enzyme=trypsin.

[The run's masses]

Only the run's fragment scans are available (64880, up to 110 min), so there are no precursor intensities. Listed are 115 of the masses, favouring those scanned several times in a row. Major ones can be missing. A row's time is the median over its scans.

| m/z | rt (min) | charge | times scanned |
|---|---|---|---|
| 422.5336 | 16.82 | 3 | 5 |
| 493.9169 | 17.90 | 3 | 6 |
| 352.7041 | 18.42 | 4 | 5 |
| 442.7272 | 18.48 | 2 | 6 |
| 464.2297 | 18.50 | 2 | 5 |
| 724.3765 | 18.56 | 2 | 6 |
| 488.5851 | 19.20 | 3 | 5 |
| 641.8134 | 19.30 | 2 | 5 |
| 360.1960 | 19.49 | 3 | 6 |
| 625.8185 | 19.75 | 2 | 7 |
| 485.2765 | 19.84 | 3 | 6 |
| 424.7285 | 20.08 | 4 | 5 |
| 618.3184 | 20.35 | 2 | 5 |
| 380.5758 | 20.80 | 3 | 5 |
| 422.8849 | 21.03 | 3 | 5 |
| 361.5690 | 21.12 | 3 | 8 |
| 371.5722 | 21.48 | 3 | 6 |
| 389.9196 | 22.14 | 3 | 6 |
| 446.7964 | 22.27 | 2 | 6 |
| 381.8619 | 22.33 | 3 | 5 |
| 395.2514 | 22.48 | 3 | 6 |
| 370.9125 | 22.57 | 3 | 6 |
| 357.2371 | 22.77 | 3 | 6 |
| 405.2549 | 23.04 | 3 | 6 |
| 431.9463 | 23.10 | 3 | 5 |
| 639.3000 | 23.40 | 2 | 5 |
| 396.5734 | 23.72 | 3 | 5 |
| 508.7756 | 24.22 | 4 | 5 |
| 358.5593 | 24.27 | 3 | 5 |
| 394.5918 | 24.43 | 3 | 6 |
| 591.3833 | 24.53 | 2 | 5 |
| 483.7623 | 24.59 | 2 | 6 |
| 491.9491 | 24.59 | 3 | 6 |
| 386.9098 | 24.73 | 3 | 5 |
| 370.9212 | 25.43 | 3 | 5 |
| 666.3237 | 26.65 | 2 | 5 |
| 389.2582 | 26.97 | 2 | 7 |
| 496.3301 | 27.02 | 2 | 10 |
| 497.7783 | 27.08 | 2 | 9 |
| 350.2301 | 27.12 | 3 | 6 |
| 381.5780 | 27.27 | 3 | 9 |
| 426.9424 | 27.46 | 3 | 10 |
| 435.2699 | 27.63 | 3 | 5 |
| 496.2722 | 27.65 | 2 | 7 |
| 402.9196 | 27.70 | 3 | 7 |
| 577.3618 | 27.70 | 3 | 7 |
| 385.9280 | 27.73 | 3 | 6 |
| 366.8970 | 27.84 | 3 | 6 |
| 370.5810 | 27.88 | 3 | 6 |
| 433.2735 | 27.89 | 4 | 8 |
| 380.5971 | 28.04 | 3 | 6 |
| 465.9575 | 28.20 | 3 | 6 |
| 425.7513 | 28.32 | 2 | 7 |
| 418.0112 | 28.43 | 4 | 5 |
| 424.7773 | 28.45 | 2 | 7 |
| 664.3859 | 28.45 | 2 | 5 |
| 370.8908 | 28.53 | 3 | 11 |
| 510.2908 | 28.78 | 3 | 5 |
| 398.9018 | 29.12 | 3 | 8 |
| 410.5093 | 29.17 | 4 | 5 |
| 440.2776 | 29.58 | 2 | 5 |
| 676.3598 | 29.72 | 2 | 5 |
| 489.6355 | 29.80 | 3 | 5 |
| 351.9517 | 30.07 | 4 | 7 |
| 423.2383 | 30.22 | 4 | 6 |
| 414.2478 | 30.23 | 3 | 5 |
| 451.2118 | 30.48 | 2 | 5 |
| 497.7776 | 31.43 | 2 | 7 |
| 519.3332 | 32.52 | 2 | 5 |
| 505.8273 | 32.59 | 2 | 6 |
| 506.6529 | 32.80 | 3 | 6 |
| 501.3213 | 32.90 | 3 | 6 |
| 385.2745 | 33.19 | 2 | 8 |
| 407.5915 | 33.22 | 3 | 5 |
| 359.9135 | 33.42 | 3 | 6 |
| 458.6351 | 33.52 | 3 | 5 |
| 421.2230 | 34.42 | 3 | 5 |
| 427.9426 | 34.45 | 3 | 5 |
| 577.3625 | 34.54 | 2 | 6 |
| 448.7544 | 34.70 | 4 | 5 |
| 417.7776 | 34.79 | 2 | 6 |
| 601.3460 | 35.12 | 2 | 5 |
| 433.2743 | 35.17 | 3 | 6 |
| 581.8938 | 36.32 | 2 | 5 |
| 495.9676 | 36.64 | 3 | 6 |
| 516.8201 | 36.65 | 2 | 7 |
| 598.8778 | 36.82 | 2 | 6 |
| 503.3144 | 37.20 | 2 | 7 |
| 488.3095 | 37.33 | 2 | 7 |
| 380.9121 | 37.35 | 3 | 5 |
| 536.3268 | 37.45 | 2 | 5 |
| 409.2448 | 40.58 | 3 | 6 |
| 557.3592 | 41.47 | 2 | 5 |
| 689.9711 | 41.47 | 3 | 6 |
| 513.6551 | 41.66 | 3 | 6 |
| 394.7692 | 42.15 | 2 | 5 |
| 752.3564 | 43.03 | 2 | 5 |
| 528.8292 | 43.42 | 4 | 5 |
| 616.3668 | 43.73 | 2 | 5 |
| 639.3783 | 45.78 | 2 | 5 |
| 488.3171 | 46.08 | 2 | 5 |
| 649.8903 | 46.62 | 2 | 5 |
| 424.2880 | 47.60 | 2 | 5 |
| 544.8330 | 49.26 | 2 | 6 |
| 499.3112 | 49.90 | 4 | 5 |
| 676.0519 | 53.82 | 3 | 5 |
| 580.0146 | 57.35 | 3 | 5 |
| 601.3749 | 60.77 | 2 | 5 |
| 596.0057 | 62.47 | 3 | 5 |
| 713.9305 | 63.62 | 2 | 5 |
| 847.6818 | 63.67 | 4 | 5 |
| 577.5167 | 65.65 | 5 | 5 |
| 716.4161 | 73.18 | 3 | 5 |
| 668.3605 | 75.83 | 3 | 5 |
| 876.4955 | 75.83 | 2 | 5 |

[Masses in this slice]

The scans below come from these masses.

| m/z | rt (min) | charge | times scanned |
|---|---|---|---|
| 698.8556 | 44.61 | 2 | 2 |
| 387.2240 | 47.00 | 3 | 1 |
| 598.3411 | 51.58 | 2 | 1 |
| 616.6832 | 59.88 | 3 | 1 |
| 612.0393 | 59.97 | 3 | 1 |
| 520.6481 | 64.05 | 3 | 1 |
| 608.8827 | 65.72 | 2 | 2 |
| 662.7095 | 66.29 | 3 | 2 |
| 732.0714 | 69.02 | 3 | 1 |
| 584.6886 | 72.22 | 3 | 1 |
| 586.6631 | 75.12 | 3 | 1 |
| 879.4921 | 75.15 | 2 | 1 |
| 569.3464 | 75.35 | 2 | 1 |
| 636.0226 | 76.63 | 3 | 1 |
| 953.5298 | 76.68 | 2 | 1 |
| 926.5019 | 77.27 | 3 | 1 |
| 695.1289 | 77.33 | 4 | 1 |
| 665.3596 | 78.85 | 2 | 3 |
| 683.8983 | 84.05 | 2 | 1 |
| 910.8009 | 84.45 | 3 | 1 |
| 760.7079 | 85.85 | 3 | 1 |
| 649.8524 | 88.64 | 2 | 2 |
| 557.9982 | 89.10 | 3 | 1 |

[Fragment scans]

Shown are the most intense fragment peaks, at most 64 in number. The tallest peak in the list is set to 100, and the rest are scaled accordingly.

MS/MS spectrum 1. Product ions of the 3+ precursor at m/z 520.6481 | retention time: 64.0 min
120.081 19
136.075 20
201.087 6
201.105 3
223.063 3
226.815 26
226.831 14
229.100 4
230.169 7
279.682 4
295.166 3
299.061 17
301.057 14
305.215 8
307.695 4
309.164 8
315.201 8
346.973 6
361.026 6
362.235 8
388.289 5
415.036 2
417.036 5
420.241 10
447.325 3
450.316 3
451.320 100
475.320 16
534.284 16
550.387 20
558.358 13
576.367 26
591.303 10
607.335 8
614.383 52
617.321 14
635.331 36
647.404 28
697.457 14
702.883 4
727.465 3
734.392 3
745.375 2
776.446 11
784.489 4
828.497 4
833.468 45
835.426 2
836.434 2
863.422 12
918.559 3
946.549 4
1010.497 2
Top hit: [+304.2071]-GLTAEGLYK[+304.2071]
Estimated confidence: confident
Lower-ranked matches: none close
Identified fragments:
120.081 19 unassigned
136.075 20 immonium Y
201.087 6 AE internal
201.105 3 unassigned
223.063 3 unassigned
226.815 26 unassigned
226.831 14 unassigned
229.100 4 unassigned
230.169 7 unassigned
279.682 4 unassigned
295.166 3 unassigned
299.061 17 unassigned
301.057 14 unassigned
305.215 8 cleaved tag
307.695 4 y2++
309.164 8 unassigned
315.201 8 unassigned
346.973 6 unassigned
361.026 6 unassigned
362.235 8 b1
388.289 5 unassigned
415.036 2 unassigned
417.036 5 unassigned
420.241 10 unassigned
447.325 3 a2
450.316 3 unassigned
451.320 100 y1
475.320 16 b2
534.284 16 unassigned
550.387 20 unassigned
558.358 13 b3-H2O
576.367 26 b3
591.303 10 unassigned
607.335 8 unassigned
614.383 52 y2
617.321 14 unassigned
635.331 36 unassigned
647.404 28 b4
697.457 14 unassigned
702.883 4 unassigned
727.465 3 y3
734.392 3 unassigned
745.375 2 unassigned
776.446 11 b5
784.489 4 y4
828.497 4 unassigned
833.468 45 b6
835.426 2 unassigned
836.434 2 unassigned
863.422 12 unassigned
918.559 3 a7
946.549 4 b7
1010.497 2 unassigned
Likely interfering peptide: [+304.2071]-DNTPMFVK[+304.2071] [z=3] - b2 (534.284); y2 (550.387); b3 (635.331); y3 (697.457); y4 (828.497); b5 (863.422); b6 (1010.497)

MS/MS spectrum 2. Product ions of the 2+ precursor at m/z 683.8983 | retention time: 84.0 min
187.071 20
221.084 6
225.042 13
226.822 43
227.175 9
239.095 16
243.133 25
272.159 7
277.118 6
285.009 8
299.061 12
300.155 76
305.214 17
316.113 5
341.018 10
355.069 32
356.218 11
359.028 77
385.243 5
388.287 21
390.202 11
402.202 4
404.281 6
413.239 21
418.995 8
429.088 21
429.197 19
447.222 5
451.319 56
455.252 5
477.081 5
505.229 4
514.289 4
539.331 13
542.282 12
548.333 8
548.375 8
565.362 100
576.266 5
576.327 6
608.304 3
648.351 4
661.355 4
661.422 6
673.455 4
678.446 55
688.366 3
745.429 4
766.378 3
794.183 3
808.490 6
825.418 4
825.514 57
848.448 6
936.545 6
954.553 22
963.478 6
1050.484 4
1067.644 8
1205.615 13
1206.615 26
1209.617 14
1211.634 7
Top hit: DAILEFLNK[+304.2071]
Estimated confidence: confident
Lower-ranked matches: none close
Identified fragments:
187.071 20 b2
221.084 6 unassigned
225.042 13 unassigned
226.822 43 unassigned
227.175 9 IL internal
239.095 16 unassigned
243.133 25 LE internal
272.159 7 a3
277.118 6 EF internal
285.009 8 unassigned
299.061 12 unassigned
300.155 76 b3
305.214 17 cleaved tag
316.113 5 unassigned
341.018 10 unassigned
355.069 32 unassigned
356.218 11 ILE internal
359.028 77 unassigned
385.243 5 a4
388.287 21 unassigned
390.202 11 LEF internal
402.202 4 unassigned
404.281 6 unassigned
413.239 21 b4
418.995 8 unassigned
429.088 21 unassigned
429.197 19 unassigned
447.222 5 unassigned
451.319 56 y1
455.252 5 unassigned
477.081 5 unassigned
505.229 4 unassigned
514.289 4 a5
539.331 13 unassigned
542.282 12 b5
548.333 8 y2-NH3
548.375 8 unassigned
565.362 100 y2
576.266 5 unassigned
576.327 6 unassigned
608.304 3 unassigned
648.351 4 unassigned
661.355 4 unassigned
661.422 6 y3-NH3
673.455 4 unassigned
678.446 55 y3
688.366 3 unassigned
745.429 4 unassigned
766.378 3 unassigned
794.183 3 unassigned
808.490 6 y4-NH3
825.418 4 unassigned
825.514 57 y4
848.448 6 unassigned
936.545 6 y5-H2O
954.553 22 y5
963.478 6 unassigned
1050.484 4 unassigned
1067.644 8 y6
1205.615 13 unassigned
1206.615 26 unassigned
1209.617 14 unassigned
1211.634 7 unassigned

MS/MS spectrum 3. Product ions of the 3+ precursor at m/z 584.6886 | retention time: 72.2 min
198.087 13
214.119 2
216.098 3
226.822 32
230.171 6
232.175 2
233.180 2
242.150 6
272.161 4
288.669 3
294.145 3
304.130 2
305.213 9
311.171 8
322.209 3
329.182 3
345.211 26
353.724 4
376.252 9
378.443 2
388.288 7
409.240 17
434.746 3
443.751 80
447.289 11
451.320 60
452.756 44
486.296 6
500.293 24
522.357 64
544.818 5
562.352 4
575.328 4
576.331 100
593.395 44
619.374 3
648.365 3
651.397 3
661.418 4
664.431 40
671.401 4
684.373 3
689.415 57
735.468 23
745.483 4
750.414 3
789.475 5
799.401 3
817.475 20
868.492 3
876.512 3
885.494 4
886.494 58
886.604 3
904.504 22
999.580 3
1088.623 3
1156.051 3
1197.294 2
Top hit: [+304.2071]-AAELQSLAAAAK[+304.2071]
Estimated confidence: confident
Lower-ranked matches: none close
Identified fragments:
198.087 13 QS-H2O internal
214.119 2 AAA internal
216.098 3 QS internal
226.822 32 unassigned
230.171 6 unassigned
232.175 2 unassigned
233.180 2 unassigned
242.150 6 LQ internal
272.161 4 SLA internal
288.669 3 unassigned
294.145 3 unassigned
304.130 2 unassigned
305.213 9 cleaved tag
311.171 8 LQS-H2O internal
322.209 3 unassigned
329.182 3 LQS internal
345.211 26 unassigned
353.724 4 unassigned
376.252 9 b1
378.443 2 unassigned
388.288 7 unassigned
409.240 17 unassigned
434.746 3 unassigned
443.751 80 unassigned
447.289 11 b2
451.320 60 y1
452.756 44 unassigned
486.296 6 unassigned
500.293 24 unassigned
522.357 64 y2
544.818 5 unassigned
562.352 4 unassigned
575.328 4 unassigned
576.331 100 b3
593.395 44 y3
619.374 3 unassigned
648.365 3 unassigned
651.397 3 unassigned
661.418 4 a4
664.431 40 y4
671.401 4 b4-H2O
684.373 3 unassigned
689.415 57 b4
735.468 23 y5
745.483 4 unassigned
750.414 3 unassigned
789.475 5 a5
799.401 3 unassigned
817.475 20 b5
868.492 3 unassigned
876.512 3 a6
885.494 4 unassigned
886.494 58 b6-H2O
886.604 3 unassigned
904.504 22 b6
999.580 3 b7-H2O
1088.623 3 b8
1156.051 3 unassigned
1197.294 2 unassigned

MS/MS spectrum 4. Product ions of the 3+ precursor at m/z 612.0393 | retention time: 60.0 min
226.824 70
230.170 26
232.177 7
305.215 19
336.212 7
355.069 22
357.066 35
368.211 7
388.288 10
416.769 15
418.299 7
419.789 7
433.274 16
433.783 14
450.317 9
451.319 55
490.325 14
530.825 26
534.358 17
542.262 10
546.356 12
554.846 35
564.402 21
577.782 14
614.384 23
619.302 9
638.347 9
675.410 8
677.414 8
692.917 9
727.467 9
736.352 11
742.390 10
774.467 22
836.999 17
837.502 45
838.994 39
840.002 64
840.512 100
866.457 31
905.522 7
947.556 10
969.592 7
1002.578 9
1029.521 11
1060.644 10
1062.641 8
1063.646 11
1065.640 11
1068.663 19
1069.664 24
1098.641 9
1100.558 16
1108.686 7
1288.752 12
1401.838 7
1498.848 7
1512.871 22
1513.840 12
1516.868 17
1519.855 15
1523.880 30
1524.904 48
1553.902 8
Top hit: [+304.2071]-QIIDLDQK[+304.2071]PR
Estimated confidence: probable
Lower-ranked matches: none close
Identified fragments:
226.824 70 unassigned
230.170 26 unassigned
232.177 7 unassigned
305.215 19 cleaved tag
336.212 7 unassigned
355.069 22 unassigned
357.066 35 unassigned
368.211 7 unassigned
388.288 10 unassigned
416.769 15 y4++
418.299 7 unassigned
419.789 7 unassigned
433.274 16 b1
433.783 14 unassigned
450.317 9 unassigned
451.319 55 unassigned
490.325 14 unassigned
530.825 26 y6++
534.358 17 unassigned
542.262 10 unassigned
546.356 12 b2
554.846 35 unassigned
564.402 21 unassigned
577.782 14 unassigned
614.384 23 unassigned
619.302 9 unassigned
638.347 9 unassigned
675.410 8 unassigned
677.414 8 unassigned
692.917 9 unassigned
727.467 9 unassigned
736.352 11 unassigned
742.390 10 unassigned
774.467 22 b4
836.999 17 unassigned
837.502 45 unassigned
838.994 39 unassigned
840.002 64 unassigned
840.512 100 unassigned
866.457 31 unassigned
905.522 7 unassigned
947.556 10 y5
969.592 7 unassigned
1002.578 9 b6
1029.521 11 unassigned
1060.644 10 y6
1062.641 8 unassigned
1063.646 11 unassigned
1065.640 11 unassigned
1068.663 19 unassigned
1069.664 24 unassigned
1098.641 9 unassigned
1100.558 16 unassigned
1108.686 7 unassigned
1288.752 12 y8
1401.838 7 y9
1498.848 7 unassigned
1512.871 22 unassigned
1513.840 12 unassigned
1516.868 17 unassigned
1519.855 15 unassigned
1523.880 30 unassigned
1524.904 48 unassigned
1553.902 8 unassigned

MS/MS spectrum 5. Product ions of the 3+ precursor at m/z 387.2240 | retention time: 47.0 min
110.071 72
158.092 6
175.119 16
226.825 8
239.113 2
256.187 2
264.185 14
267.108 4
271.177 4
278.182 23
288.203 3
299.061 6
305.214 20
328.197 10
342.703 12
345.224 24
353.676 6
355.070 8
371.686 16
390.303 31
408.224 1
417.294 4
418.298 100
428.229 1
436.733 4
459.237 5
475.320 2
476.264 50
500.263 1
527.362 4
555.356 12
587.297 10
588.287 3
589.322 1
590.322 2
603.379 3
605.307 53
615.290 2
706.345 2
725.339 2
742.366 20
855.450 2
Top hit: [+304.2071]-LHEMGLR
Estimated confidence: confident
Lower-ranked matches: none close
Identified fragments:
110.071 72 immonium H
158.092 6 y1-NH3
175.119 16 y1
226.825 8 unassigned
239.113 2 HE-CO internal
256.187 2 unassigned
264.185 14 unassigned
267.108 4 HE internal
271.177 4 y2-NH3
278.182 23 b2++
288.203 3 y2
299.061 6 unassigned
305.214 20 cleaved tag
328.197 10 y3-NH3
342.703 12 b3++
345.224 24 y3
353.676 6 unassigned
355.070 8 unassigned
371.686 16 y6++
390.303 31 a1
408.224 1 b4++
417.294 4 unassigned
418.298 100 b1
428.229 1 unassigned
436.733 4 b5++
459.237 5 y4-NH3
475.320 2 unassigned
476.264 50 y4
500.263 1 unassigned
527.362 4 a2
555.356 12 b2
587.297 10 y5-H2O
588.287 3 unassigned
589.322 1 unassigned
590.322 2 unassigned
603.379 3 unassigned
605.307 53 y5
615.290 2 unassigned
706.345 2 unassigned
725.339 2 y6-NH3
742.366 20 y6
855.450 2 unassigned

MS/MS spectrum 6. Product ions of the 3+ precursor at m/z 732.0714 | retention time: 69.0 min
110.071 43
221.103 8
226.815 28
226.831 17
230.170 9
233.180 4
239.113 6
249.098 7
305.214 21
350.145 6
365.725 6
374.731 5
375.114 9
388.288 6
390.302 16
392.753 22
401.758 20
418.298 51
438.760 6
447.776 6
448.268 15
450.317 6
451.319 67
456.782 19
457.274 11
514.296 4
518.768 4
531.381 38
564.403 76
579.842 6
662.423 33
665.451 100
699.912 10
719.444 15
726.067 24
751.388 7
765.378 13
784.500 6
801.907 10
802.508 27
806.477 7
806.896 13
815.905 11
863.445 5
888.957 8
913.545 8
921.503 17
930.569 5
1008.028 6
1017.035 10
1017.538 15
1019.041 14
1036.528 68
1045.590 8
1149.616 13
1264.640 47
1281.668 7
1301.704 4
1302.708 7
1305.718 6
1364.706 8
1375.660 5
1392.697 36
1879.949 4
Top hit: [+304.2071]-ILMGSDDIDQHTLK[+304.2071]
Estimated confidence: confident
Lower-ranked matches: none close
Identified fragments:
110.071 43 immonium H
221.103 8 HT-H2O internal
226.815 28 unassigned
226.831 17 unassigned
230.170 9 unassigned
233.180 4 unassigned
239.113 6 HT internal
249.098 7 unassigned
305.214 21 cleaved tag
350.145 6 unassigned
365.725 6 unassigned
374.731 5 unassigned
375.114 9 GSDD internal
388.288 6 unassigned
390.302 16 a1
392.753 22 y4-H2O++
401.758 20 y4++
418.298 51 b1
438.760 6 unassigned
447.776 6 unassigned
448.268 15 unassigned
450.317 6 unassigned
451.319 67 y1
456.782 19 y5-H2O++
457.274 11 y5-NH3++
514.296 4 y6-H2O++
518.768 4 unassigned
531.381 38 b2
564.403 76 y2
579.842 6 y7++
662.423 33 b3
665.451 100 y3
699.912 10 unassigned
719.444 15 b4
726.067 24 prec-H2O+++
751.388 7 unassigned
765.378 13 b11++
784.500 6 y4-H2O
801.907 10 unassigned
802.508 27 y4
806.477 7 b5
806.896 13 b12-H2O++
815.905 11 b12++
863.445 5 b13-H2O++
888.957 8 y13++
913.545 8 y5-NH3
921.503 17 b6
930.569 5 y5
1008.028 6 unassigned
1017.035 10 unassigned
1017.538 15 unassigned
1019.041 14 unassigned
1036.528 68 b7
1045.590 8 y6
1149.616 13 b8
1264.640 47 b9
1281.668 7 unassigned
1301.704 4 unassigned
1302.708 7 unassigned
1305.718 6 unassigned
1364.706 8 a10
1375.660 5 b10-NH3
1392.697 36 b10
1879.949 4 unassigned

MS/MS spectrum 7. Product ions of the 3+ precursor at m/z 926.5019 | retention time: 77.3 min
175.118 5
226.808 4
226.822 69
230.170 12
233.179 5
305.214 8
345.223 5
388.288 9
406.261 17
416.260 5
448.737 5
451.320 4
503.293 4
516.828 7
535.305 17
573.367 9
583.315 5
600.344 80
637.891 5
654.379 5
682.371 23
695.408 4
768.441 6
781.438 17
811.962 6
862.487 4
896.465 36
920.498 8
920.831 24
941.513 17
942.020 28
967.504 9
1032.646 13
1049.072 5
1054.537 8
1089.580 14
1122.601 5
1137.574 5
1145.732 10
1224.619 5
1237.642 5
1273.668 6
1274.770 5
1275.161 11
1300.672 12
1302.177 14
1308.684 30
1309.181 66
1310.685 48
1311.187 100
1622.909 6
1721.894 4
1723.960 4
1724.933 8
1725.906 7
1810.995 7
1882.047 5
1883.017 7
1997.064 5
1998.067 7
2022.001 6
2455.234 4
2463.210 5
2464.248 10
Top hit: [+304.2071]-TEFVDASTSFNELK[+304.2071]PSALGR
Estimated confidence: confident
Lower-ranked matches: none close
Identified fragments:
175.118 5 y1
226.808 4 unassigned
226.822 69 unassigned
230.170 12 unassigned
233.179 5 unassigned
305.214 8 cleaved tag
345.223 5 y3
388.288 9 unassigned
406.261 17 b1
416.260 5 y4
448.737 5 unassigned
451.320 4 unassigned
503.293 4 y5
516.828 7 y7++
535.305 17 b2
573.367 9 y8++
583.315 5 y6-NH3
600.344 80 y6
637.891 5 y9++
654.379 5 a3
682.371 23 b3
695.408 4 unassigned
768.441 6 y11++
781.438 17 b4
811.962 6 y12++
862.487 4 y13++
896.465 36 b5
920.498 8 prec-H2O+++
920.831 24 prec-NH3+++
941.513 17 y15++
942.020 28 y15++ iso1
967.504 9 b6
1032.646 13 y7
1049.072 5 unassigned
1054.537 8 b7
1089.580 14 b14++
1122.601 5 unassigned
1137.574 5 b8-H2O
1145.732 10 y8
1224.619 5 b9-H2O
1237.642 5 unassigned
1273.668 6 b18++
1274.770 5 y9
1275.161 11 unassigned
1300.672 12 unassigned
1302.177 14 b19++
1308.684 30 unassigned
1309.181 66 unassigned
1310.685 48 unassigned
1311.187 100 unassigned
1622.909 6 y12
1721.894 4 unassigned
1723.960 4 y13
1724.933 8 unassigned
1725.906 7 unassigned
1810.995 7 y14
1882.047 5 y15
1883.017 7 unassigned
1997.064 5 y16
1998.067 7 y16 iso1
2022.001 6 unassigned
2455.234 4 unassigned
2463.210 5 unassigned
2464.248 10 unassigned

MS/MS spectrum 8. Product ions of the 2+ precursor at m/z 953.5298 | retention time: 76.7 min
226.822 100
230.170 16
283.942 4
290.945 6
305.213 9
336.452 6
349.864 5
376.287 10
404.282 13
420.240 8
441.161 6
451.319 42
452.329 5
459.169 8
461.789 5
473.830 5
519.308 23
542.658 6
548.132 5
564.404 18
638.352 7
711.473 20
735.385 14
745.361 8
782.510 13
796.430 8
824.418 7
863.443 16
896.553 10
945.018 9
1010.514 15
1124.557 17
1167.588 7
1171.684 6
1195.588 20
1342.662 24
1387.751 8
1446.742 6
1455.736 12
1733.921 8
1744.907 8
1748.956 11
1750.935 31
Top hit: [+304.2071]-VDSEQFNAFIK[+304.2071]
Estimated confidence: confident
Lower-ranked matches: none close
Identified fragments:
226.822 100 unassigned
230.170 16 unassigned
283.942 4 unassigned
290.945 6 unassigned
305.213 9 cleaved tag
336.452 6 unassigned
349.864 5 unassigned
376.287 10 a1
404.282 13 b1
420.240 8 unassigned
441.161 6 unassigned
451.319 42 y1
452.329 5 unassigned
459.169 8 unassigned
461.789 5 unassigned
473.830 5 unassigned
519.308 23 b2
542.658 6 unassigned
548.132 5 unassigned
564.404 18 y2
638.352 7 unassigned
711.473 20 y3
735.385 14 b4
745.361 8 unassigned
782.510 13 y4
796.430 8 unassigned
824.418 7 unassigned
863.443 16 b5
896.553 10 y5
945.018 9 prec-NH3++
1010.514 15 b6
1124.557 17 b7
1167.588 7 a8
1171.684 6 y7
1195.588 20 b8
1342.662 24 b9
1387.751 8 y9
1446.742 6 unassigned
1455.736 12 b10
1733.921 8 unassigned
1744.907 8 unassigned
1748.956 11 unassigned
1750.935 31 unassigned

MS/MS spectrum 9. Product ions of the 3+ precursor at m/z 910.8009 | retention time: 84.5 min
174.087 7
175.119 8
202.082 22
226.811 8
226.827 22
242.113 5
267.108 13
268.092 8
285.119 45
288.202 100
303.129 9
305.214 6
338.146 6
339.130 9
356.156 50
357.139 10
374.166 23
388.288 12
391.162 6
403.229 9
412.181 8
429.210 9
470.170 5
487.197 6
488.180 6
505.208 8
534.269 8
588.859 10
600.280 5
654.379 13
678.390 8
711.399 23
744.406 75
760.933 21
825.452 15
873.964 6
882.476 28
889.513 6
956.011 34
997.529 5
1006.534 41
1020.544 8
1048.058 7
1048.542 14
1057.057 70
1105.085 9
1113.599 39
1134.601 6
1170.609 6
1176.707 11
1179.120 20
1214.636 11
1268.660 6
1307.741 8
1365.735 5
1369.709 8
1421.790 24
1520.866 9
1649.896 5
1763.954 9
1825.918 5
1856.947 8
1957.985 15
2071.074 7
Top hit: NSTAMLTTFNEVNMK[+304.2071]PIMDLR
Estimated confidence: confident
Lower-ranked matches: none close
Identified fragments:
174.087 7 a2
175.119 8 y1
202.082 22 b2
226.811 8 unassigned
226.827 22 unassigned
242.113 5 unassigned
267.108 13 unassigned
268.092 8 unassigned
285.119 45 b3-H2O
288.202 100 y2
303.129 9 b3
305.214 6 cleaved tag
338.146 6 unassigned
339.130 9 unassigned
356.156 50 b4-H2O
357.139 10 b4-NH3
374.166 23 b4
388.288 12 unassigned
391.162 6 FNE internal
403.229 9 y3
412.181 8 unassigned
429.210 9 unassigned
470.170 5 unassigned
487.197 6 b5-H2O
488.180 6 b5-NH3
505.208 8 b5
534.269 8 y4
588.859 10 y7++
600.280 5 b6-H2O
654.379 13 y8++
678.390 8 NMK[+304.2071] internal
711.399 23 y9++
744.406 75 y6
760.933 21 y10++
825.452 15 y11++
873.964 6 y12-NH3++
882.476 28 y12++
889.513 6 unassigned
956.011 34 y13++
997.529 5 y14-H2O++
1006.534 41 y14++
1020.544 8 unassigned
1048.058 7 y15-H2O++
1048.542 14 y15-NH3++
1057.057 70 y15++
1105.085 9 y16-NH3++
1113.599 39 y16++
1134.601 6 unassigned
1170.609 6 y17-NH3++
1176.707 11 y7
1179.120 20 y17++
1214.636 11 y18++
1268.660 6 unassigned
1307.741 8 y8
1365.735 5 unassigned
1369.709 8 unassigned
1421.790 24 y9
1520.866 9 y10
1649.896 5 y11
1763.954 9 y12
1825.918 5 unassigned
1856.947 8 unassigned
1957.985 15 unassigned
2071.074 7 unassigned

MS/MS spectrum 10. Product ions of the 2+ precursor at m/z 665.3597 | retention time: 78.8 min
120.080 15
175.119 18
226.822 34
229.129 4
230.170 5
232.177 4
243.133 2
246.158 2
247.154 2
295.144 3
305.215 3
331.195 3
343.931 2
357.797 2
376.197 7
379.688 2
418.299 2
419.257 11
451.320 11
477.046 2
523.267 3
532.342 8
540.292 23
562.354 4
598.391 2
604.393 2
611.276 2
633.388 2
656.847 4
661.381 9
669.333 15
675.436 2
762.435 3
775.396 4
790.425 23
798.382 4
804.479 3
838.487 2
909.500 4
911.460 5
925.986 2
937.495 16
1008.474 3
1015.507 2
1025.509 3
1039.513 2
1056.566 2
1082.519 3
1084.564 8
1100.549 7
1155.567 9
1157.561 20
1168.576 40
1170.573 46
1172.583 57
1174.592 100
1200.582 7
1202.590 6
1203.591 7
Top hit: [+304.2071]-NLEEFFAR
Estimated confidence: confident
Lower-ranked matches: none close
Identified fragments:
120.080 15 immonium F
175.119 18 y1
226.822 34 unassigned
229.129 4 y2-NH3
230.170 5 unassigned
232.177 4 unassigned
243.133 2 unassigned
246.158 2 y2
247.154 2 unassigned
295.144 3 unassigned
305.215 3 cleaved tag
331.195 3 unassigned
343.931 2 unassigned
357.797 2 unassigned
376.197 7 y3-NH3
379.688 2 unassigned
418.299 2 unassigned
419.257 11 b1
451.320 11 unassigned
477.046 2 unassigned
523.267 3 y4-NH3
532.342 8 b2
540.292 23 y4
562.354 4 unassigned
598.391 2 unassigned
604.393 2 unassigned
611.276 2 unassigned
633.388 2 a3
656.847 4 prec-NH3++
661.381 9 b3
669.333 15 y5
675.436 2 unassigned
762.435 3 a4
775.396 4 unassigned
790.425 23 b4
798.382 4 y6
804.479 3 unassigned
838.487 2 unassigned
909.500 4 a5
911.460 5 y7
925.986 2 unassigned
937.495 16 b5
1008.474 3 unassigned
1015.507 2 unassigned
1025.509 3 unassigned
1039.513 2 unassigned
1056.566 2 a6
1082.519 3 unassigned
1084.564 8 b6
1100.549 7 unassigned
1155.567 9 unassigned
1157.561 20 unassigned
1168.576 40 unassigned
1170.573 46 unassigned
1172.583 57 unassigned
1174.592 100 unassigned
1200.582 7 unassigned
1202.590 6 unassigned
1203.591 7 unassigned

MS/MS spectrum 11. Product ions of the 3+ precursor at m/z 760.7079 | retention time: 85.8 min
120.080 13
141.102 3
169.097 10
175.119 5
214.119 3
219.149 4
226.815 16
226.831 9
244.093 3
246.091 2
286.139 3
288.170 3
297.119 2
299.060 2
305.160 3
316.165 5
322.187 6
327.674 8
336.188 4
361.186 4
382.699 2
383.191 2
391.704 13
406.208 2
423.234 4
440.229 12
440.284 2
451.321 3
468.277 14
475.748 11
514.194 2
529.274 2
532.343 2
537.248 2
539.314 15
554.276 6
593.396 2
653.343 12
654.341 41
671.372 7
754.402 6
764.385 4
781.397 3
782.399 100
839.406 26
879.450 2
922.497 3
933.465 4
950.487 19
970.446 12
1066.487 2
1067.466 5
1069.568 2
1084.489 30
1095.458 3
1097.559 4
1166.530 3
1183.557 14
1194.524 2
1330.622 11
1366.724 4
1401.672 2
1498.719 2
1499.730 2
Top hit: [+304.2071]-YADQPAFVNMGEVMTFR
Estimated confidence: confident
Lower-ranked matches: none close
Identified fragments:
120.080 13 immonium F
141.102 3 PA-CO internal
169.097 10 PA internal
175.119 5 y1
214.119 3 VN internal
219.149 4 unassigned
226.815 16 unassigned
226.831 9 unassigned
244.093 3 DQ internal
246.091 2 NM internal
286.139 3 GEV internal
288.170 3 unassigned
297.119 2 unassigned
299.060 2 unassigned
305.160 3 y2-NH3
316.165 5 PAF internal
322.187 6 y2
327.674 8 unassigned
336.188 4 unassigned
361.186 4 FVN internal
382.699 2 unassigned
383.191 2 unassigned
391.704 13 unassigned
406.208 2 y3-NH3
423.234 4 y3
440.229 12 unassigned
440.284 2 a1
451.321 3 unassigned
468.277 14 b1
475.748 11 unassigned
514.194 2 unassigned
529.274 2 PAFVN internal
532.343 2 unassigned
537.248 2 y4-NH3
539.314 15 b2
554.276 6 y4
593.396 2 unassigned
653.343 12 y5
654.341 41 b3
671.372 7 unassigned
754.402 6 a4
764.385 4 b4-H2O
781.397 3 unassigned
782.399 100 b4
839.406 26 y7
879.450 2 b5
922.497 3 a6
933.465 4 b6-NH3
950.487 19 b6
970.446 12 y8
1066.487 2 y9-H2O
1067.466 5 y9-NH3
1069.568 2 a7
1084.489 30 y9
1095.458 3 unassigned
1097.559 4 b7
1166.530 3 y10-NH3
1183.557 14 y10
1194.524 2 unassigned
1330.622 11 y11
1366.724 4 unassigned
1401.672 2 y12
1498.719 2 b11
1499.730 2 b11 iso1

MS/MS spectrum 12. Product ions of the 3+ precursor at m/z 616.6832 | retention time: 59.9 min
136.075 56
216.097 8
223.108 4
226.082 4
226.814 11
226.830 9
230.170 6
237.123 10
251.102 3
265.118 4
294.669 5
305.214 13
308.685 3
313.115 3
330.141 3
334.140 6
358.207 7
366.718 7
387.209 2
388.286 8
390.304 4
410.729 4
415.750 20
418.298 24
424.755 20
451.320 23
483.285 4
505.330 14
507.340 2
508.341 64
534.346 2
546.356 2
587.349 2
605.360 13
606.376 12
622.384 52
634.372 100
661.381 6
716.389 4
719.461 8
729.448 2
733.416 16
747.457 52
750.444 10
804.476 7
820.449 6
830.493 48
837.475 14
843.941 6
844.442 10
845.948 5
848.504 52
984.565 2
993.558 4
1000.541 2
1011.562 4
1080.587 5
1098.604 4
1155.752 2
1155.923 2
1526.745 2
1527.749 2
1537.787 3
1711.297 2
Top hit: [+304.2071]-LSEITYSQNGK[+304.2071]
Estimated confidence: confident
Lower-ranked matches: none close
Identified fragments:
136.075 56 immonium Y
216.097 8 SQ internal
223.108 4 YS-CO internal
226.082 4 unassigned
226.814 11 unassigned
226.830 9 unassigned
230.170 6 unassigned
237.123 10 TY-CO internal
251.102 3 YS internal
265.118 4 TY internal
294.669 5 unassigned
305.214 13 cleaved tag
308.685 3 unassigned
313.115 3 unassigned
330.141 3 SQN internal
334.140 6 unassigned
358.207 7 unassigned
366.718 7 unassigned
387.209 2 unassigned
388.286 8 unassigned
390.304 4 a1
410.729 4 y5-NH3++
415.750 20 unassigned
418.298 24 b1
424.755 20 unassigned
451.320 23 y1
483.285 4 unassigned
505.330 14 b2
507.340 2 unassigned
508.341 64 y2
534.346 2 unassigned
546.356 2 unassigned
587.349 2 unassigned
605.360 13 y3-NH3
606.376 12 a3
622.384 52 y3
634.372 100 b3
661.381 6 unassigned
716.389 4 unassigned
719.461 8 a4
729.448 2 b4-H2O
733.416 16 y4-NH3
747.457 52 b4
750.444 10 y4
804.476 7 unassigned
820.449 6 y5-NH3
830.493 48 b5-H2O
837.475 14 y5
843.941 6 unassigned
844.442 10 unassigned
845.948 5 unassigned
848.504 52 b5
984.565 2 unassigned
993.558 4 b6-H2O
1000.541 2 y6
1011.562 4 b6
1080.587 5 b7-H2O
1098.604 4 b7
1155.752 2 unassigned
1155.923 2 unassigned
1526.745 2 unassigned
1527.749 2 unassigned
1537.787 3 unassigned
1711.297 2 unassigned

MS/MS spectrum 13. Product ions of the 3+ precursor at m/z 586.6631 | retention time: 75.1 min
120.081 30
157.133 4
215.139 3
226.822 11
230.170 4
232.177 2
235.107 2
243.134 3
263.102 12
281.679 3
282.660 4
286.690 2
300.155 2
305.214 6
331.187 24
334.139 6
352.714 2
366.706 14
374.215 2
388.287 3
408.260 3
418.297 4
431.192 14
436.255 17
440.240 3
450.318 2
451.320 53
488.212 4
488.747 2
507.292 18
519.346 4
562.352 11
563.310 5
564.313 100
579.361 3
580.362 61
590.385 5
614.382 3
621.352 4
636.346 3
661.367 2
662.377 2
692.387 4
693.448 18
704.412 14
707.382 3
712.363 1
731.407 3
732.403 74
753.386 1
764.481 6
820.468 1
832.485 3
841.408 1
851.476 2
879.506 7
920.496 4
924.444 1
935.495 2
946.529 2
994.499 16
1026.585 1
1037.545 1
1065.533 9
Top hit: [+304.2071]-MAGPAFDALEK[+304.2071]
Estimated confidence: confident
Lower-ranked matches: none close
Identified fragments:
120.081 30 immonium F
157.133 4 unassigned
215.139 3 LE-CO internal
226.822 11 unassigned
230.170 4 unassigned
232.177 2 unassigned
235.107 2 FD-CO internal
243.134 3 LE internal
263.102 12 FD internal
281.679 3 y2-H2O++
282.660 4 unassigned
286.690 2 unassigned
300.155 2 DAL internal
305.214 6 cleaved tag
331.187 24 unassigned
334.139 6 AFD internal
352.714 2 unassigned
366.706 14 unassigned
374.215 2 unassigned
388.287 3 unassigned
408.260 3 a1
418.297 4 unassigned
431.192 14 PAFD internal
436.255 17 b1
440.240 3 unassigned
450.318 2 unassigned
451.320 53 y1
488.212 4 unassigned
488.747 2 unassigned
507.292 18 b2
519.346 4 unassigned
562.352 11 y2-H2O
563.310 5 unassigned
564.313 100 b3
579.361 3 unassigned
580.362 61 y2
590.385 5 unassigned
614.382 3 unassigned
621.352 4 unassigned
636.346 3 unassigned
661.367 2 b4
662.377 2 unassigned
692.387 4 unassigned
693.448 18 y3
704.412 14 a5
707.382 3 unassigned
712.363 1 unassigned
731.407 3 unassigned
732.403 74 b5
753.386 1 unassigned
764.481 6 y4
820.468 1 unassigned
832.485 3 unassigned
841.408 1 unassigned
851.476 2 unassigned
879.506 7 y5
920.496 4 unassigned
924.444 1 unassigned
935.495 2 unassigned
946.529 2 unassigned
994.499 16 b7
1026.585 1 y6
1037.545 1 a8
1065.533 9 b8

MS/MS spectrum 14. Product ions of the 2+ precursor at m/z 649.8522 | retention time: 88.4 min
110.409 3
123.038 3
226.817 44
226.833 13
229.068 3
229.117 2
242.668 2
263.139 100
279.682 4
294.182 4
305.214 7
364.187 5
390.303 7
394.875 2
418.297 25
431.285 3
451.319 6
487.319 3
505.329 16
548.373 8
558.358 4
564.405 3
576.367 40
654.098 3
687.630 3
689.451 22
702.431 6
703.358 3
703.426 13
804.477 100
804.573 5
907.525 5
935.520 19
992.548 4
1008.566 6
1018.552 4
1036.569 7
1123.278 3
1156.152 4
Top hit: [+304.2071]-ISAIDMTPF
Estimated confidence: confident
Lower-ranked matches: none close
Identified fragments:
110.409 3 unassigned
123.038 3 unassigned
226.817 44 unassigned
226.833 13 unassigned
229.068 3 unassigned
229.117 2 ID internal
242.668 2 unassigned
263.139 100 y2
279.682 4 unassigned
294.182 4 unassigned
305.214 7 cleaved tag
364.187 5 y3
390.303 7 a1
394.875 2 unassigned
418.297 25 b1
431.285 3 unassigned
451.319 6 unassigned
487.319 3 b2-H2O
505.329 16 b2
548.373 8 a3
558.358 4 b3-H2O
564.405 3 unassigned
576.367 40 b3
654.098 3 unassigned
687.630 3 unassigned
689.451 22 b4
702.431 6 unassigned
703.358 3 unassigned
703.426 13 unassigned
804.477 100 b5
804.573 5 unassigned
907.525 5 a6
935.520 19 b6
992.548 4 unassigned
1008.566 6 a7
1018.552 4 b7-H2O
1036.569 7 b7
1123.278 3 unassigned
1156.152 4 unassigned

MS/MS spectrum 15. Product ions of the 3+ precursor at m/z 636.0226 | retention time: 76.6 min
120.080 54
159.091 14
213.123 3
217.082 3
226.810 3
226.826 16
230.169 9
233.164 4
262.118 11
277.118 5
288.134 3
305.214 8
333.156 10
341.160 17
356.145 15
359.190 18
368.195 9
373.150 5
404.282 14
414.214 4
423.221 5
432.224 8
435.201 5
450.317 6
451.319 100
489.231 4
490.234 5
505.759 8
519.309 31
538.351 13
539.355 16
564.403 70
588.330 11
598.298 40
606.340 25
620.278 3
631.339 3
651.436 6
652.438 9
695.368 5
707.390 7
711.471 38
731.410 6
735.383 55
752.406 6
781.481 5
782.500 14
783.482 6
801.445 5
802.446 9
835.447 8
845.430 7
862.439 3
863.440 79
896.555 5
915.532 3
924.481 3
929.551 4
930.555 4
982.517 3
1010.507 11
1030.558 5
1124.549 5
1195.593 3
Same neutral mass as scan 8, in a different charge state and at about the same time. Recurring here: scan 8's b6, b7, b8, y1, y2, y3, y4 and y5.
Top hit: [+304.2071]-VDSEQFNAFIK[+304.2071]
Estimated confidence: confident
Lower-ranked matches: none close
Identified fragments:
120.080 54 immonium F
159.091 14 unassigned
213.123 3 unassigned
217.082 3 SE internal
226.810 3 unassigned
226.826 16 unassigned
230.169 9 unassigned
233.164 4 unassigned
262.118 11 FN internal
277.118 5 unassigned
288.134 3 unassigned
305.214 8 cleaved tag
333.156 10 FNA internal
341.160 17 unassigned
356.145 15 unassigned
359.190 18 unassigned
368.195 9 unassigned
373.150 5 unassigned
404.282 14 b1
414.214 4 unassigned
423.221 5 unassigned
432.224 8 unassigned
435.201 5 unassigned
450.317 6 unassigned
451.319 100 y1
489.231 4 unassigned
490.234 5 unassigned
505.759 8 unassigned
519.309 31 b2
538.351 13 unassigned
539.355 16 unassigned
564.403 70 y2
588.330 11 b3-H2O
598.298 40 unassigned
606.340 25 b3
620.278 3 unassigned
631.339 3 unassigned
651.436 6 unassigned
652.438 9 unassigned
695.368 5 unassigned
707.390 7 a4
711.471 38 y3
731.410 6 unassigned
735.383 55 b4
752.406 6 unassigned
781.481 5 unassigned
782.500 14 y4
783.482 6 unassigned
801.445 5 unassigned
802.446 9 unassigned
835.447 8 a5
845.430 7 b5-H2O
862.439 3 unassigned
863.440 79 b5
896.555 5 y5
915.532 3 unassigned
924.481 3 unassigned
929.551 4 unassigned
930.555 4 unassigned
982.517 3 a6
1010.507 11 b6
1030.558 5 unassigned
1124.549 5 b7
1195.593 3 b8

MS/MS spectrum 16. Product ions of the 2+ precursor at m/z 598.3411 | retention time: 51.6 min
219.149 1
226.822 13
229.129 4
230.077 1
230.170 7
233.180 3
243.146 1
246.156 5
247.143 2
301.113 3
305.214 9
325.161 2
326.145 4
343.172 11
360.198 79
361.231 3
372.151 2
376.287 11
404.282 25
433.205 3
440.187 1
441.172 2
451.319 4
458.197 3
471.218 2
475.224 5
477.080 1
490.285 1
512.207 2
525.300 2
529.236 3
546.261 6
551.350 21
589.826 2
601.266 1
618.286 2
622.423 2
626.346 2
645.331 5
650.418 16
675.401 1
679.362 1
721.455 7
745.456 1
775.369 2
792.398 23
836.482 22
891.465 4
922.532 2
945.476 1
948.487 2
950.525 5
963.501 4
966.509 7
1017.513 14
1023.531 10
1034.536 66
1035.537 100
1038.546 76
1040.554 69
Top hit: [+304.2071]-VFVADNAR
Estimated confidence: confident
Lower-ranked matches: none close
Identified fragments:
219.149 1 unassigned
226.822 13 unassigned
229.129 4 y2-NH3
230.077 1 unassigned
230.170 7 unassigned
233.180 3 unassigned
243.146 1 unassigned
246.156 5 y2
247.143 2 unassigned
301.113 3 ADN internal
305.214 9 cleaved tag
325.161 2 unassigned
326.145 4 unassigned
343.172 11 y3-NH3
360.198 79 y3
361.231 3 unassigned
372.151 2 ADNA internal
376.287 11 a1
404.282 25 b1
433.205 3 FVAD internal
440.187 1 unassigned
441.172 2 unassigned
451.319 4 unassigned
458.197 3 y4-NH3
471.218 2 unassigned
475.224 5 y4
477.080 1 unassigned
490.285 1 unassigned
512.207 2 unassigned
525.300 2 unassigned
529.236 3 y5-NH3
546.261 6 y5
551.350 21 b2
589.826 2 prec-NH3++
601.266 1 unassigned
618.286 2 unassigned
622.423 2 a3
626.346 2 unassigned
645.331 5 y6
650.418 16 b3
675.401 1 unassigned
679.362 1 unassigned
721.455 7 b4
745.456 1 unassigned
775.369 2 y7-NH3
792.398 23 y7
836.482 22 b5
891.465 4 unassigned
922.532 2 a6
945.476 1 unassigned
948.487 2 unassigned
950.525 5 b6
963.501 4 unassigned
966.509 7 unassigned
1017.513 14 unassigned
1023.531 10 unassigned
1034.536 66 unassigned
1035.537 100 unassigned
1038.546 76 unassigned
1040.554 69 unassigned

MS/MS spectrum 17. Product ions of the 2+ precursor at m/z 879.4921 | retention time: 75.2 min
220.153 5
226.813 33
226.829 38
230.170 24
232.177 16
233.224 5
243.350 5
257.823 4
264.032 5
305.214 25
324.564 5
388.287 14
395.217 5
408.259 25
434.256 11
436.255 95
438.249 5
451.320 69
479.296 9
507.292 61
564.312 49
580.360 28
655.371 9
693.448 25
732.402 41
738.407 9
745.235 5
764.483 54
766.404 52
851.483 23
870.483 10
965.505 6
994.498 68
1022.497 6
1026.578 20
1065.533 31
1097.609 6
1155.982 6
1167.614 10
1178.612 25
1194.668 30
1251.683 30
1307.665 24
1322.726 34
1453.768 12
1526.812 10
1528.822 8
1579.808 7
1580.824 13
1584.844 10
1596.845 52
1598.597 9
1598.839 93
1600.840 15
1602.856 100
The same neutral mass as scan 13, in a different charge state and at about the same time. The peaks in common include scan 13's b5, b7, b8, y1, y2, y3, y4 and y6.
Top hit: [+304.2071]-MAGPAFDALEK[+304.2071]
Estimated confidence: confident
Lower-ranked matches: none close
Identified fragments:
220.153 5 unassigned
226.813 33 unassigned
226.829 38 unassigned
230.170 24 unassigned
232.177 16 unassigned
233.224 5 unassigned
243.350 5 unassigned
257.823 4 unassigned
264.032 5 unassigned
305.214 25 cleaved tag
324.564 5 unassigned
388.287 14 unassigned
395.217 5 unassigned
408.259 25 a1
434.256 11 unassigned
436.255 95 b1
438.249 5 unassigned
451.320 69 y1
479.296 9 a2
507.292 61 b2
564.312 49 b3
580.360 28 y2
655.371 9 unassigned
693.448 25 y3
732.402 41 b5
738.407 9 unassigned
745.235 5 unassigned
764.483 54 y4
766.404 52 unassigned
851.483 23 unassigned
870.483 10 prec-H2O++
965.505 6 unassigned
994.498 68 b7
1022.497 6 unassigned
1026.578 20 y6
1065.533 31 b8
1097.609 6 y7
1155.982 6 unassigned
1167.614 10 unassigned
1178.612 25 b9
1194.668 30 y8
1251.683 30 y9
1307.665 24 b10
1322.726 34 y10
1453.768 12 unassigned
1526.812 10 unassigned
1528.822 8 unassigned
1579.808 7 unassigned
1580.824 13 unassigned
1584.844 10 unassigned
1596.845 52 unassigned
1598.597 9 unassigned
1598.839 93 unassigned
1600.840 15 unassigned
1602.856 100 unassigned

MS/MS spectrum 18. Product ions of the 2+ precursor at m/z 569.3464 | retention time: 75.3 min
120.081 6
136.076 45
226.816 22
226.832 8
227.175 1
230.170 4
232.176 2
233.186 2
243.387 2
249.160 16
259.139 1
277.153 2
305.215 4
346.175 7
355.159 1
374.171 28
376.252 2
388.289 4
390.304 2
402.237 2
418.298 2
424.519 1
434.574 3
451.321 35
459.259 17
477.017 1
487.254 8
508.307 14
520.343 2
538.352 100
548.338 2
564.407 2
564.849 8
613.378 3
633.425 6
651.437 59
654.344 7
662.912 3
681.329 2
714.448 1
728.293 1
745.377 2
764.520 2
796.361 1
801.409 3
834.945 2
Top hit: [+42.0106]-MSIISLK[+304.2071]
Estimated confidence: possible
Lower-ranked matches: none close
Identified fragments:
120.081 6 unassigned
136.076 45 unassigned
226.816 22 unassigned
226.832 8 unassigned
227.175 1 unassigned
230.170 4 unassigned
232.176 2 unassigned
233.186 2 unassigned
243.387 2 unassigned
249.160 16 unassigned
259.139 1 unassigned
277.153 2 unassigned
305.215 4 cleaved tag
346.175 7 a3
355.159 1 unassigned
374.171 28 b3
376.252 2 unassigned
388.289 4 unassigned
390.304 2 unassigned
402.237 2 unassigned
418.298 2 unassigned
424.519 1 unassigned
434.574 3 unassigned
451.321 35 y1
459.259 17 unassigned
477.017 1 unassigned
487.254 8 b4
508.307 14 unassigned
520.343 2 unassigned
538.352 100 unassigned
548.338 2 unassigned
564.407 2 y2
564.849 8 unassigned
613.378 3 unassigned
633.425 6 y3-H2O
651.437 59 y3
654.344 7 unassigned
662.912 3 unassigned
681.329 2 unassigned
714.448 1 unassigned
728.293 1 unassigned
745.377 2 unassigned
764.520 2 y4
796.361 1 unassigned
801.409 3 unassigned
834.945 2 unassigned

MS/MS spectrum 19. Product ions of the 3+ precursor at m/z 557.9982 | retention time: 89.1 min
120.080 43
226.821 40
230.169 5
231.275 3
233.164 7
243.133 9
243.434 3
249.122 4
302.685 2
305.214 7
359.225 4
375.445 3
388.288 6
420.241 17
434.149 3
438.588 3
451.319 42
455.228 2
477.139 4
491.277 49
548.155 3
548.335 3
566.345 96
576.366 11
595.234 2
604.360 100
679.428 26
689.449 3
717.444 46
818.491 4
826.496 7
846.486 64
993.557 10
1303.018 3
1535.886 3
Top hit: [+304.2071]-DAILEFLN[+0.9840]K[+304.2071]
Estimated confidence: confident
Lower-ranked matches: none close
Identified fragments:
120.080 43 immonium F
226.821 40 unassigned
230.169 5 unassigned
231.275 3 unassigned
233.164 7 unassigned
243.133 9 LE internal
243.434 3 unassigned
249.122 4 unassigned
302.685 2 unassigned
305.214 7 cleaved tag
359.225 4 unassigned
375.445 3 unassigned
388.288 6 unassigned
420.241 17 b1
434.149 3 unassigned
438.588 3 unassigned
451.319 42 y1
455.228 2 unassigned
477.139 4 unassigned
491.277 49 b2
548.155 3 unassigned
548.335 3 y2-H2O
566.345 96 y2
576.366 11 a3
595.234 2 unassigned
604.360 100 b3
679.428 26 y3
689.449 3 a4
717.444 46 b4
818.491 4 a5
826.496 7 y4
846.486 64 b5
993.557 10 b6
1303.018 3 unassigned
1535.886 3 unassigned

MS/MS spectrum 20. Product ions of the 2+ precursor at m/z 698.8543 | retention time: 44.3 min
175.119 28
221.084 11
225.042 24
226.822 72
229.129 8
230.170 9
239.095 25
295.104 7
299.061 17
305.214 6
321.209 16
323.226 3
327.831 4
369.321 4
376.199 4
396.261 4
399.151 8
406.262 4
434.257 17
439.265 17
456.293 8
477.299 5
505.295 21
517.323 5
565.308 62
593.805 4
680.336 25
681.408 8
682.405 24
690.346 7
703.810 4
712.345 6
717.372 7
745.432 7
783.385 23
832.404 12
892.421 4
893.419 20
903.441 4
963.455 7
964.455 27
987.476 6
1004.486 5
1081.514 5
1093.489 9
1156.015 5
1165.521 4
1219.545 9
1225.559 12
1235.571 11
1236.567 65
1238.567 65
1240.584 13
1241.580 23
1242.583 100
Top hit: [+304.2071]-EAPDDATFAR
Estimated confidence: confident
Lower-ranked matches: none close
Identified fragments:
175.119 28 y1
221.084 11 unassigned
225.042 24 unassigned
226.822 72 unassigned
229.129 8 y2-NH3
230.170 9 unassigned
239.095 25 unassigned
295.104 7 unassigned
299.061 17 unassigned
305.214 6 cleaved tag
321.209 16 unassigned
323.226 3 unassigned
327.831 4 unassigned
369.321 4 unassigned
376.199 4 y3-NH3
396.261 4 unassigned
399.151 8 APDD internal
406.262 4 a1
434.257 17 b1
439.265 17 unassigned
456.293 8 unassigned
477.299 5 a2
505.295 21 b2
517.323 5 unassigned
565.308 62 y5
593.805 4 unassigned
680.336 25 y6
681.408 8 unassigned
682.405 24 unassigned
690.346 7 prec-NH3++
703.810 4 unassigned
712.345 6 unassigned
717.372 7 b4
745.432 7 unassigned
783.385 23 unassigned
832.404 12 b5
892.421 4 y8
893.419 20 unassigned
903.441 4 b6
963.455 7 y9
964.455 27 unassigned
987.476 6 unassigned
1004.486 5 b7
1081.514 5 unassigned
1093.489 9 unassigned
1156.015 5 unassigned
1165.521 4 unassigned
1219.545 9 unassigned
1225.559 12 unassigned
1235.571 11 unassigned
1236.567 65 unassigned
1238.567 65 unassigned
1240.584 13 unassigned
1241.580 23 unassigned
1242.583 100 unassigned

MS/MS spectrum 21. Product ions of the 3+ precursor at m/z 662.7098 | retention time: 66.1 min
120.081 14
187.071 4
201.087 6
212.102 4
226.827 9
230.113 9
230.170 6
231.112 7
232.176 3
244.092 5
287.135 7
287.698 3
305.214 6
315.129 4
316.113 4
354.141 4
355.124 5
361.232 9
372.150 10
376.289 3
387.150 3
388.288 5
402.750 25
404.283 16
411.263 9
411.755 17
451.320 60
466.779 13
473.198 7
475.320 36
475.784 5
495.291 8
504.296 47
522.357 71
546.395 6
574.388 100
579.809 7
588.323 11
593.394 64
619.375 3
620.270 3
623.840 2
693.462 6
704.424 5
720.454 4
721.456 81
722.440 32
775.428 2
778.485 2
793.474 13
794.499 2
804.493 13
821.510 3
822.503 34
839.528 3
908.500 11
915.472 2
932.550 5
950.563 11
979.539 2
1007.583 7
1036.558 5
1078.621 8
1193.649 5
Top hit: [+304.2071]-VAVFTQGAN[+0.9840]AEAAK[+304.2071]
Estimated confidence: confident
Lower-ranked matches: none close
Identified fragments:
120.081 14 immonium F
187.071 4 AN[+0.9840] internal
201.087 6 AE internal
212.102 4 TQ-H2O internal
226.827 9 unassigned
230.113 9 TQ internal
230.170 6 unassigned
231.112 7 unassigned
232.176 3 unassigned
244.092 5 GAN[+0.9840] internal
287.135 7 TQG internal
287.698 3 unassigned
305.214 6 cleaved tag
315.129 4 GAN[+0.9840]A internal
316.113 4 N[+0.9840]AE internal
354.141 4 unassigned
355.124 5 unassigned
361.232 9 unassigned
372.150 10 QGAN[+0.9840] internal
376.289 3 a1
387.150 3 AN[+0.9840]AE internal
388.288 5 unassigned
402.750 25 unassigned
404.283 16 b1
411.263 9 unassigned
411.755 17 unassigned
451.320 60 y1
466.779 13 unassigned
473.198 7 unassigned
475.320 36 b2
475.784 5 unassigned
495.291 8 unassigned
504.296 47 unassigned
522.357 71 y2
546.395 6 a3
574.388 100 b3
579.809 7 unassigned
588.323 11 unassigned
593.394 64 y3
619.375 3 unassigned
620.270 3 unassigned
623.840 2 unassigned
693.462 6 a4
704.424 5 y4-H2O
720.454 4 unassigned
721.456 81 b4
722.440 32 y4
775.428 2 unassigned
778.485 2 unassigned
793.474 13 y5
794.499 2 unassigned
804.493 13 b5-H2O
821.510 3 unassigned
822.503 34 b5
839.528 3 unassigned
908.500 11 y6
915.472 2 unassigned
932.550 5 b6-H2O
950.563 11 b6
979.539 2 y7
1007.583 7 b7
1036.558 5 y8
1078.621 8 b8
1193.649 5 b9

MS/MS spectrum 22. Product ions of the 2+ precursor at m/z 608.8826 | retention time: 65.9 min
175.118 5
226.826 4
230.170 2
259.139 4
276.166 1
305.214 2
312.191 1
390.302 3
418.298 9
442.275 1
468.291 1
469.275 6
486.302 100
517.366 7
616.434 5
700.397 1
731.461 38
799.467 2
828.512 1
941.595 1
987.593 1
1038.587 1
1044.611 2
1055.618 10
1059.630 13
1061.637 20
Top hit: [+304.2071]-LVVDPITR
Estimated confidence: confident
Lower-ranked matches: none close
Identified fragments:
175.118 5 y1
226.826 4 unassigned
230.170 2 unassigned
259.139 4 y2-NH3
276.166 1 y2
305.214 2 cleaved tag
312.191 1 PIT internal
390.302 3 a1
418.298 9 b1
442.275 1 unassigned
468.291 1 y4-H2O
469.275 6 y4-NH3
486.302 100 y4
517.366 7 b2
616.434 5 b3
700.397 1 y6
731.461 38 b4
799.467 2 y7
828.512 1 b5
941.595 1 b6
987.593 1 unassigned
1038.587 1 unassigned
1044.611 2 unassigned
1055.618 10 unassigned
1059.630 13 unassigned
1061.637 20 unassigned

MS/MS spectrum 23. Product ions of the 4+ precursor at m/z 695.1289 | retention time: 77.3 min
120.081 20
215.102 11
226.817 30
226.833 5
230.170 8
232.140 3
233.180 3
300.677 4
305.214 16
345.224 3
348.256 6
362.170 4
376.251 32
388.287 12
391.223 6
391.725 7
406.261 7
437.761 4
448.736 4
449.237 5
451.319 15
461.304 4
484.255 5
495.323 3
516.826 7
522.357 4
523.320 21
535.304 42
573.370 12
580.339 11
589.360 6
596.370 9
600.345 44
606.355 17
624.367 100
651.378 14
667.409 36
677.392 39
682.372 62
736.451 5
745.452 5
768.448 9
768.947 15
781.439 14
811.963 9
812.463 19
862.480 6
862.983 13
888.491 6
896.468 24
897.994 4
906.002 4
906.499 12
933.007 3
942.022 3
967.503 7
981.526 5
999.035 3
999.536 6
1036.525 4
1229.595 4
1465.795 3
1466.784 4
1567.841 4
Same neutral mass as scan 7, in a different charge state and at about the same time. Recurring here: scan 7's b6, y3, y6, y7++, y8++, y11++, y12++ and y13++.
Top hit: [+304.2071]-TEFVDASTSFNELK[+304.2071]PSALGR
Estimated confidence: confident
Lower-ranked matches: none close
Identified fragments:
120.081 20 immonium F
215.102 11 unassigned
226.817 30 unassigned
226.833 5 unassigned
230.170 8 unassigned
232.140 3 y2
233.180 3 unassigned
300.677 4 y6++
305.214 16 cleaved tag
345.224 3 y3
348.256 6 unassigned
362.170 4 FVD internal
376.251 32 unassigned
388.287 12 unassigned
391.223 6 unassigned
391.725 7 unassigned
406.261 7 b1
437.761 4 unassigned
448.736 4 unassigned
449.237 5 unassigned
451.319 15 unassigned
461.304 4 unassigned
484.255 5 unassigned
495.323 3 unassigned
516.826 7 y7++
522.357 4 unassigned
523.320 21 unassigned
535.304 42 b2
573.370 12 y8++
580.339 11 unassigned
589.360 6 unassigned
596.370 9 unassigned
600.345 44 y6
606.355 17 unassigned
624.367 100 unassigned
651.378 14 unassigned
667.409 36 unassigned
677.392 39 unassigned
682.372 62 b3
736.451 5 unassigned
745.452 5 unassigned
768.448 9 y11++
768.947 15 y11++ iso1
781.439 14 b4
811.963 9 y12++
812.463 19 unassigned
862.480 6 y13++
862.983 13 unassigned
888.491 6 unassigned
896.468 24 b5
897.994 4 unassigned
906.002 4 y14++
906.499 12 unassigned
933.007 3 y15-NH3++
942.022 3 unassigned
967.503 7 b6
981.526 5 unassigned
999.035 3 y16++
999.536 6 y16++ iso1
1036.525 4 b7-H2O
1229.595 4 unassigned
1465.795 3 unassigned
1466.784 4 unassigned
1567.841 4 unassigned

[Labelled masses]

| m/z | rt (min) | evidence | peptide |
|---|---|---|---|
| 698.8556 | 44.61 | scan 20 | [+304.2071]-EAPDDATFAR |
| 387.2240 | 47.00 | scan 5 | [+304.2071]-LHEMGLR |
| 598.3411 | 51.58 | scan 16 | [+304.2071]-VFVADNAR |
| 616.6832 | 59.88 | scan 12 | [+304.2071]-LSEITYSQNGK[+304.2071] |
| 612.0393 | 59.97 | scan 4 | [+304.2071]-QIIDLDQK[+304.2071]PR |
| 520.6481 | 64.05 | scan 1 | [+304.2071]-GLTAEGLYK[+304.2071] |
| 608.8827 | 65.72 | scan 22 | [+304.2071]-LVVDPITR |
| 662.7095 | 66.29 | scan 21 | [+304.2071]-VAVFTQGAN[+0.9840]AEAAK[+304.2071] |
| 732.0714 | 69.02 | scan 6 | [+304.2071]-ILMGSDDIDQHTLK[+304.2071] |
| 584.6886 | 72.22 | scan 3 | [+304.2071]-AAELQSLAAAAK[+304.2071] |
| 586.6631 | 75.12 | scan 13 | [+304.2071]-MAGPAFDALEK[+304.2071] |
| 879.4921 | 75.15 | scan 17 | [+304.2071]-MAGPAFDALEK[+304.2071] |
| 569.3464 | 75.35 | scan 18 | [+42.0106]-MSIISLK[+304.2071] (only a guess) |
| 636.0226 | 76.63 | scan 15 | [+304.2071]-VDSEQFNAFIK[+304.2071] |
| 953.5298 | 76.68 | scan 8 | [+304.2071]-VDSEQFNAFIK[+304.2071] |
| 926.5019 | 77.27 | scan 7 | [+304.2071]-TEFVDASTSFNELK[+304.2071]PSALGR |
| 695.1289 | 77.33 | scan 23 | [+304.2071]-TEFVDASTSFNELK[+304.2071]PSALGR |
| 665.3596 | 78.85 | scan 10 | [+304.2071]-NLEEFFAR |
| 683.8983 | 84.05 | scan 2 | DAILEFLNK[+304.2071] |
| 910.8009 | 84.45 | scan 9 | NSTAMLTTFNEVNMK[+304.2071]PIMDLR |
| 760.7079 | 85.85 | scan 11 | [+304.2071]-YADQPAFVNMGEVMTFR |
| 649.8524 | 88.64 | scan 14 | [+304.2071]-ISAIDMTPF |
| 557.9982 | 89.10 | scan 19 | [+304.2071]-DAILEFLN[+0.9840]K[+304.2071] |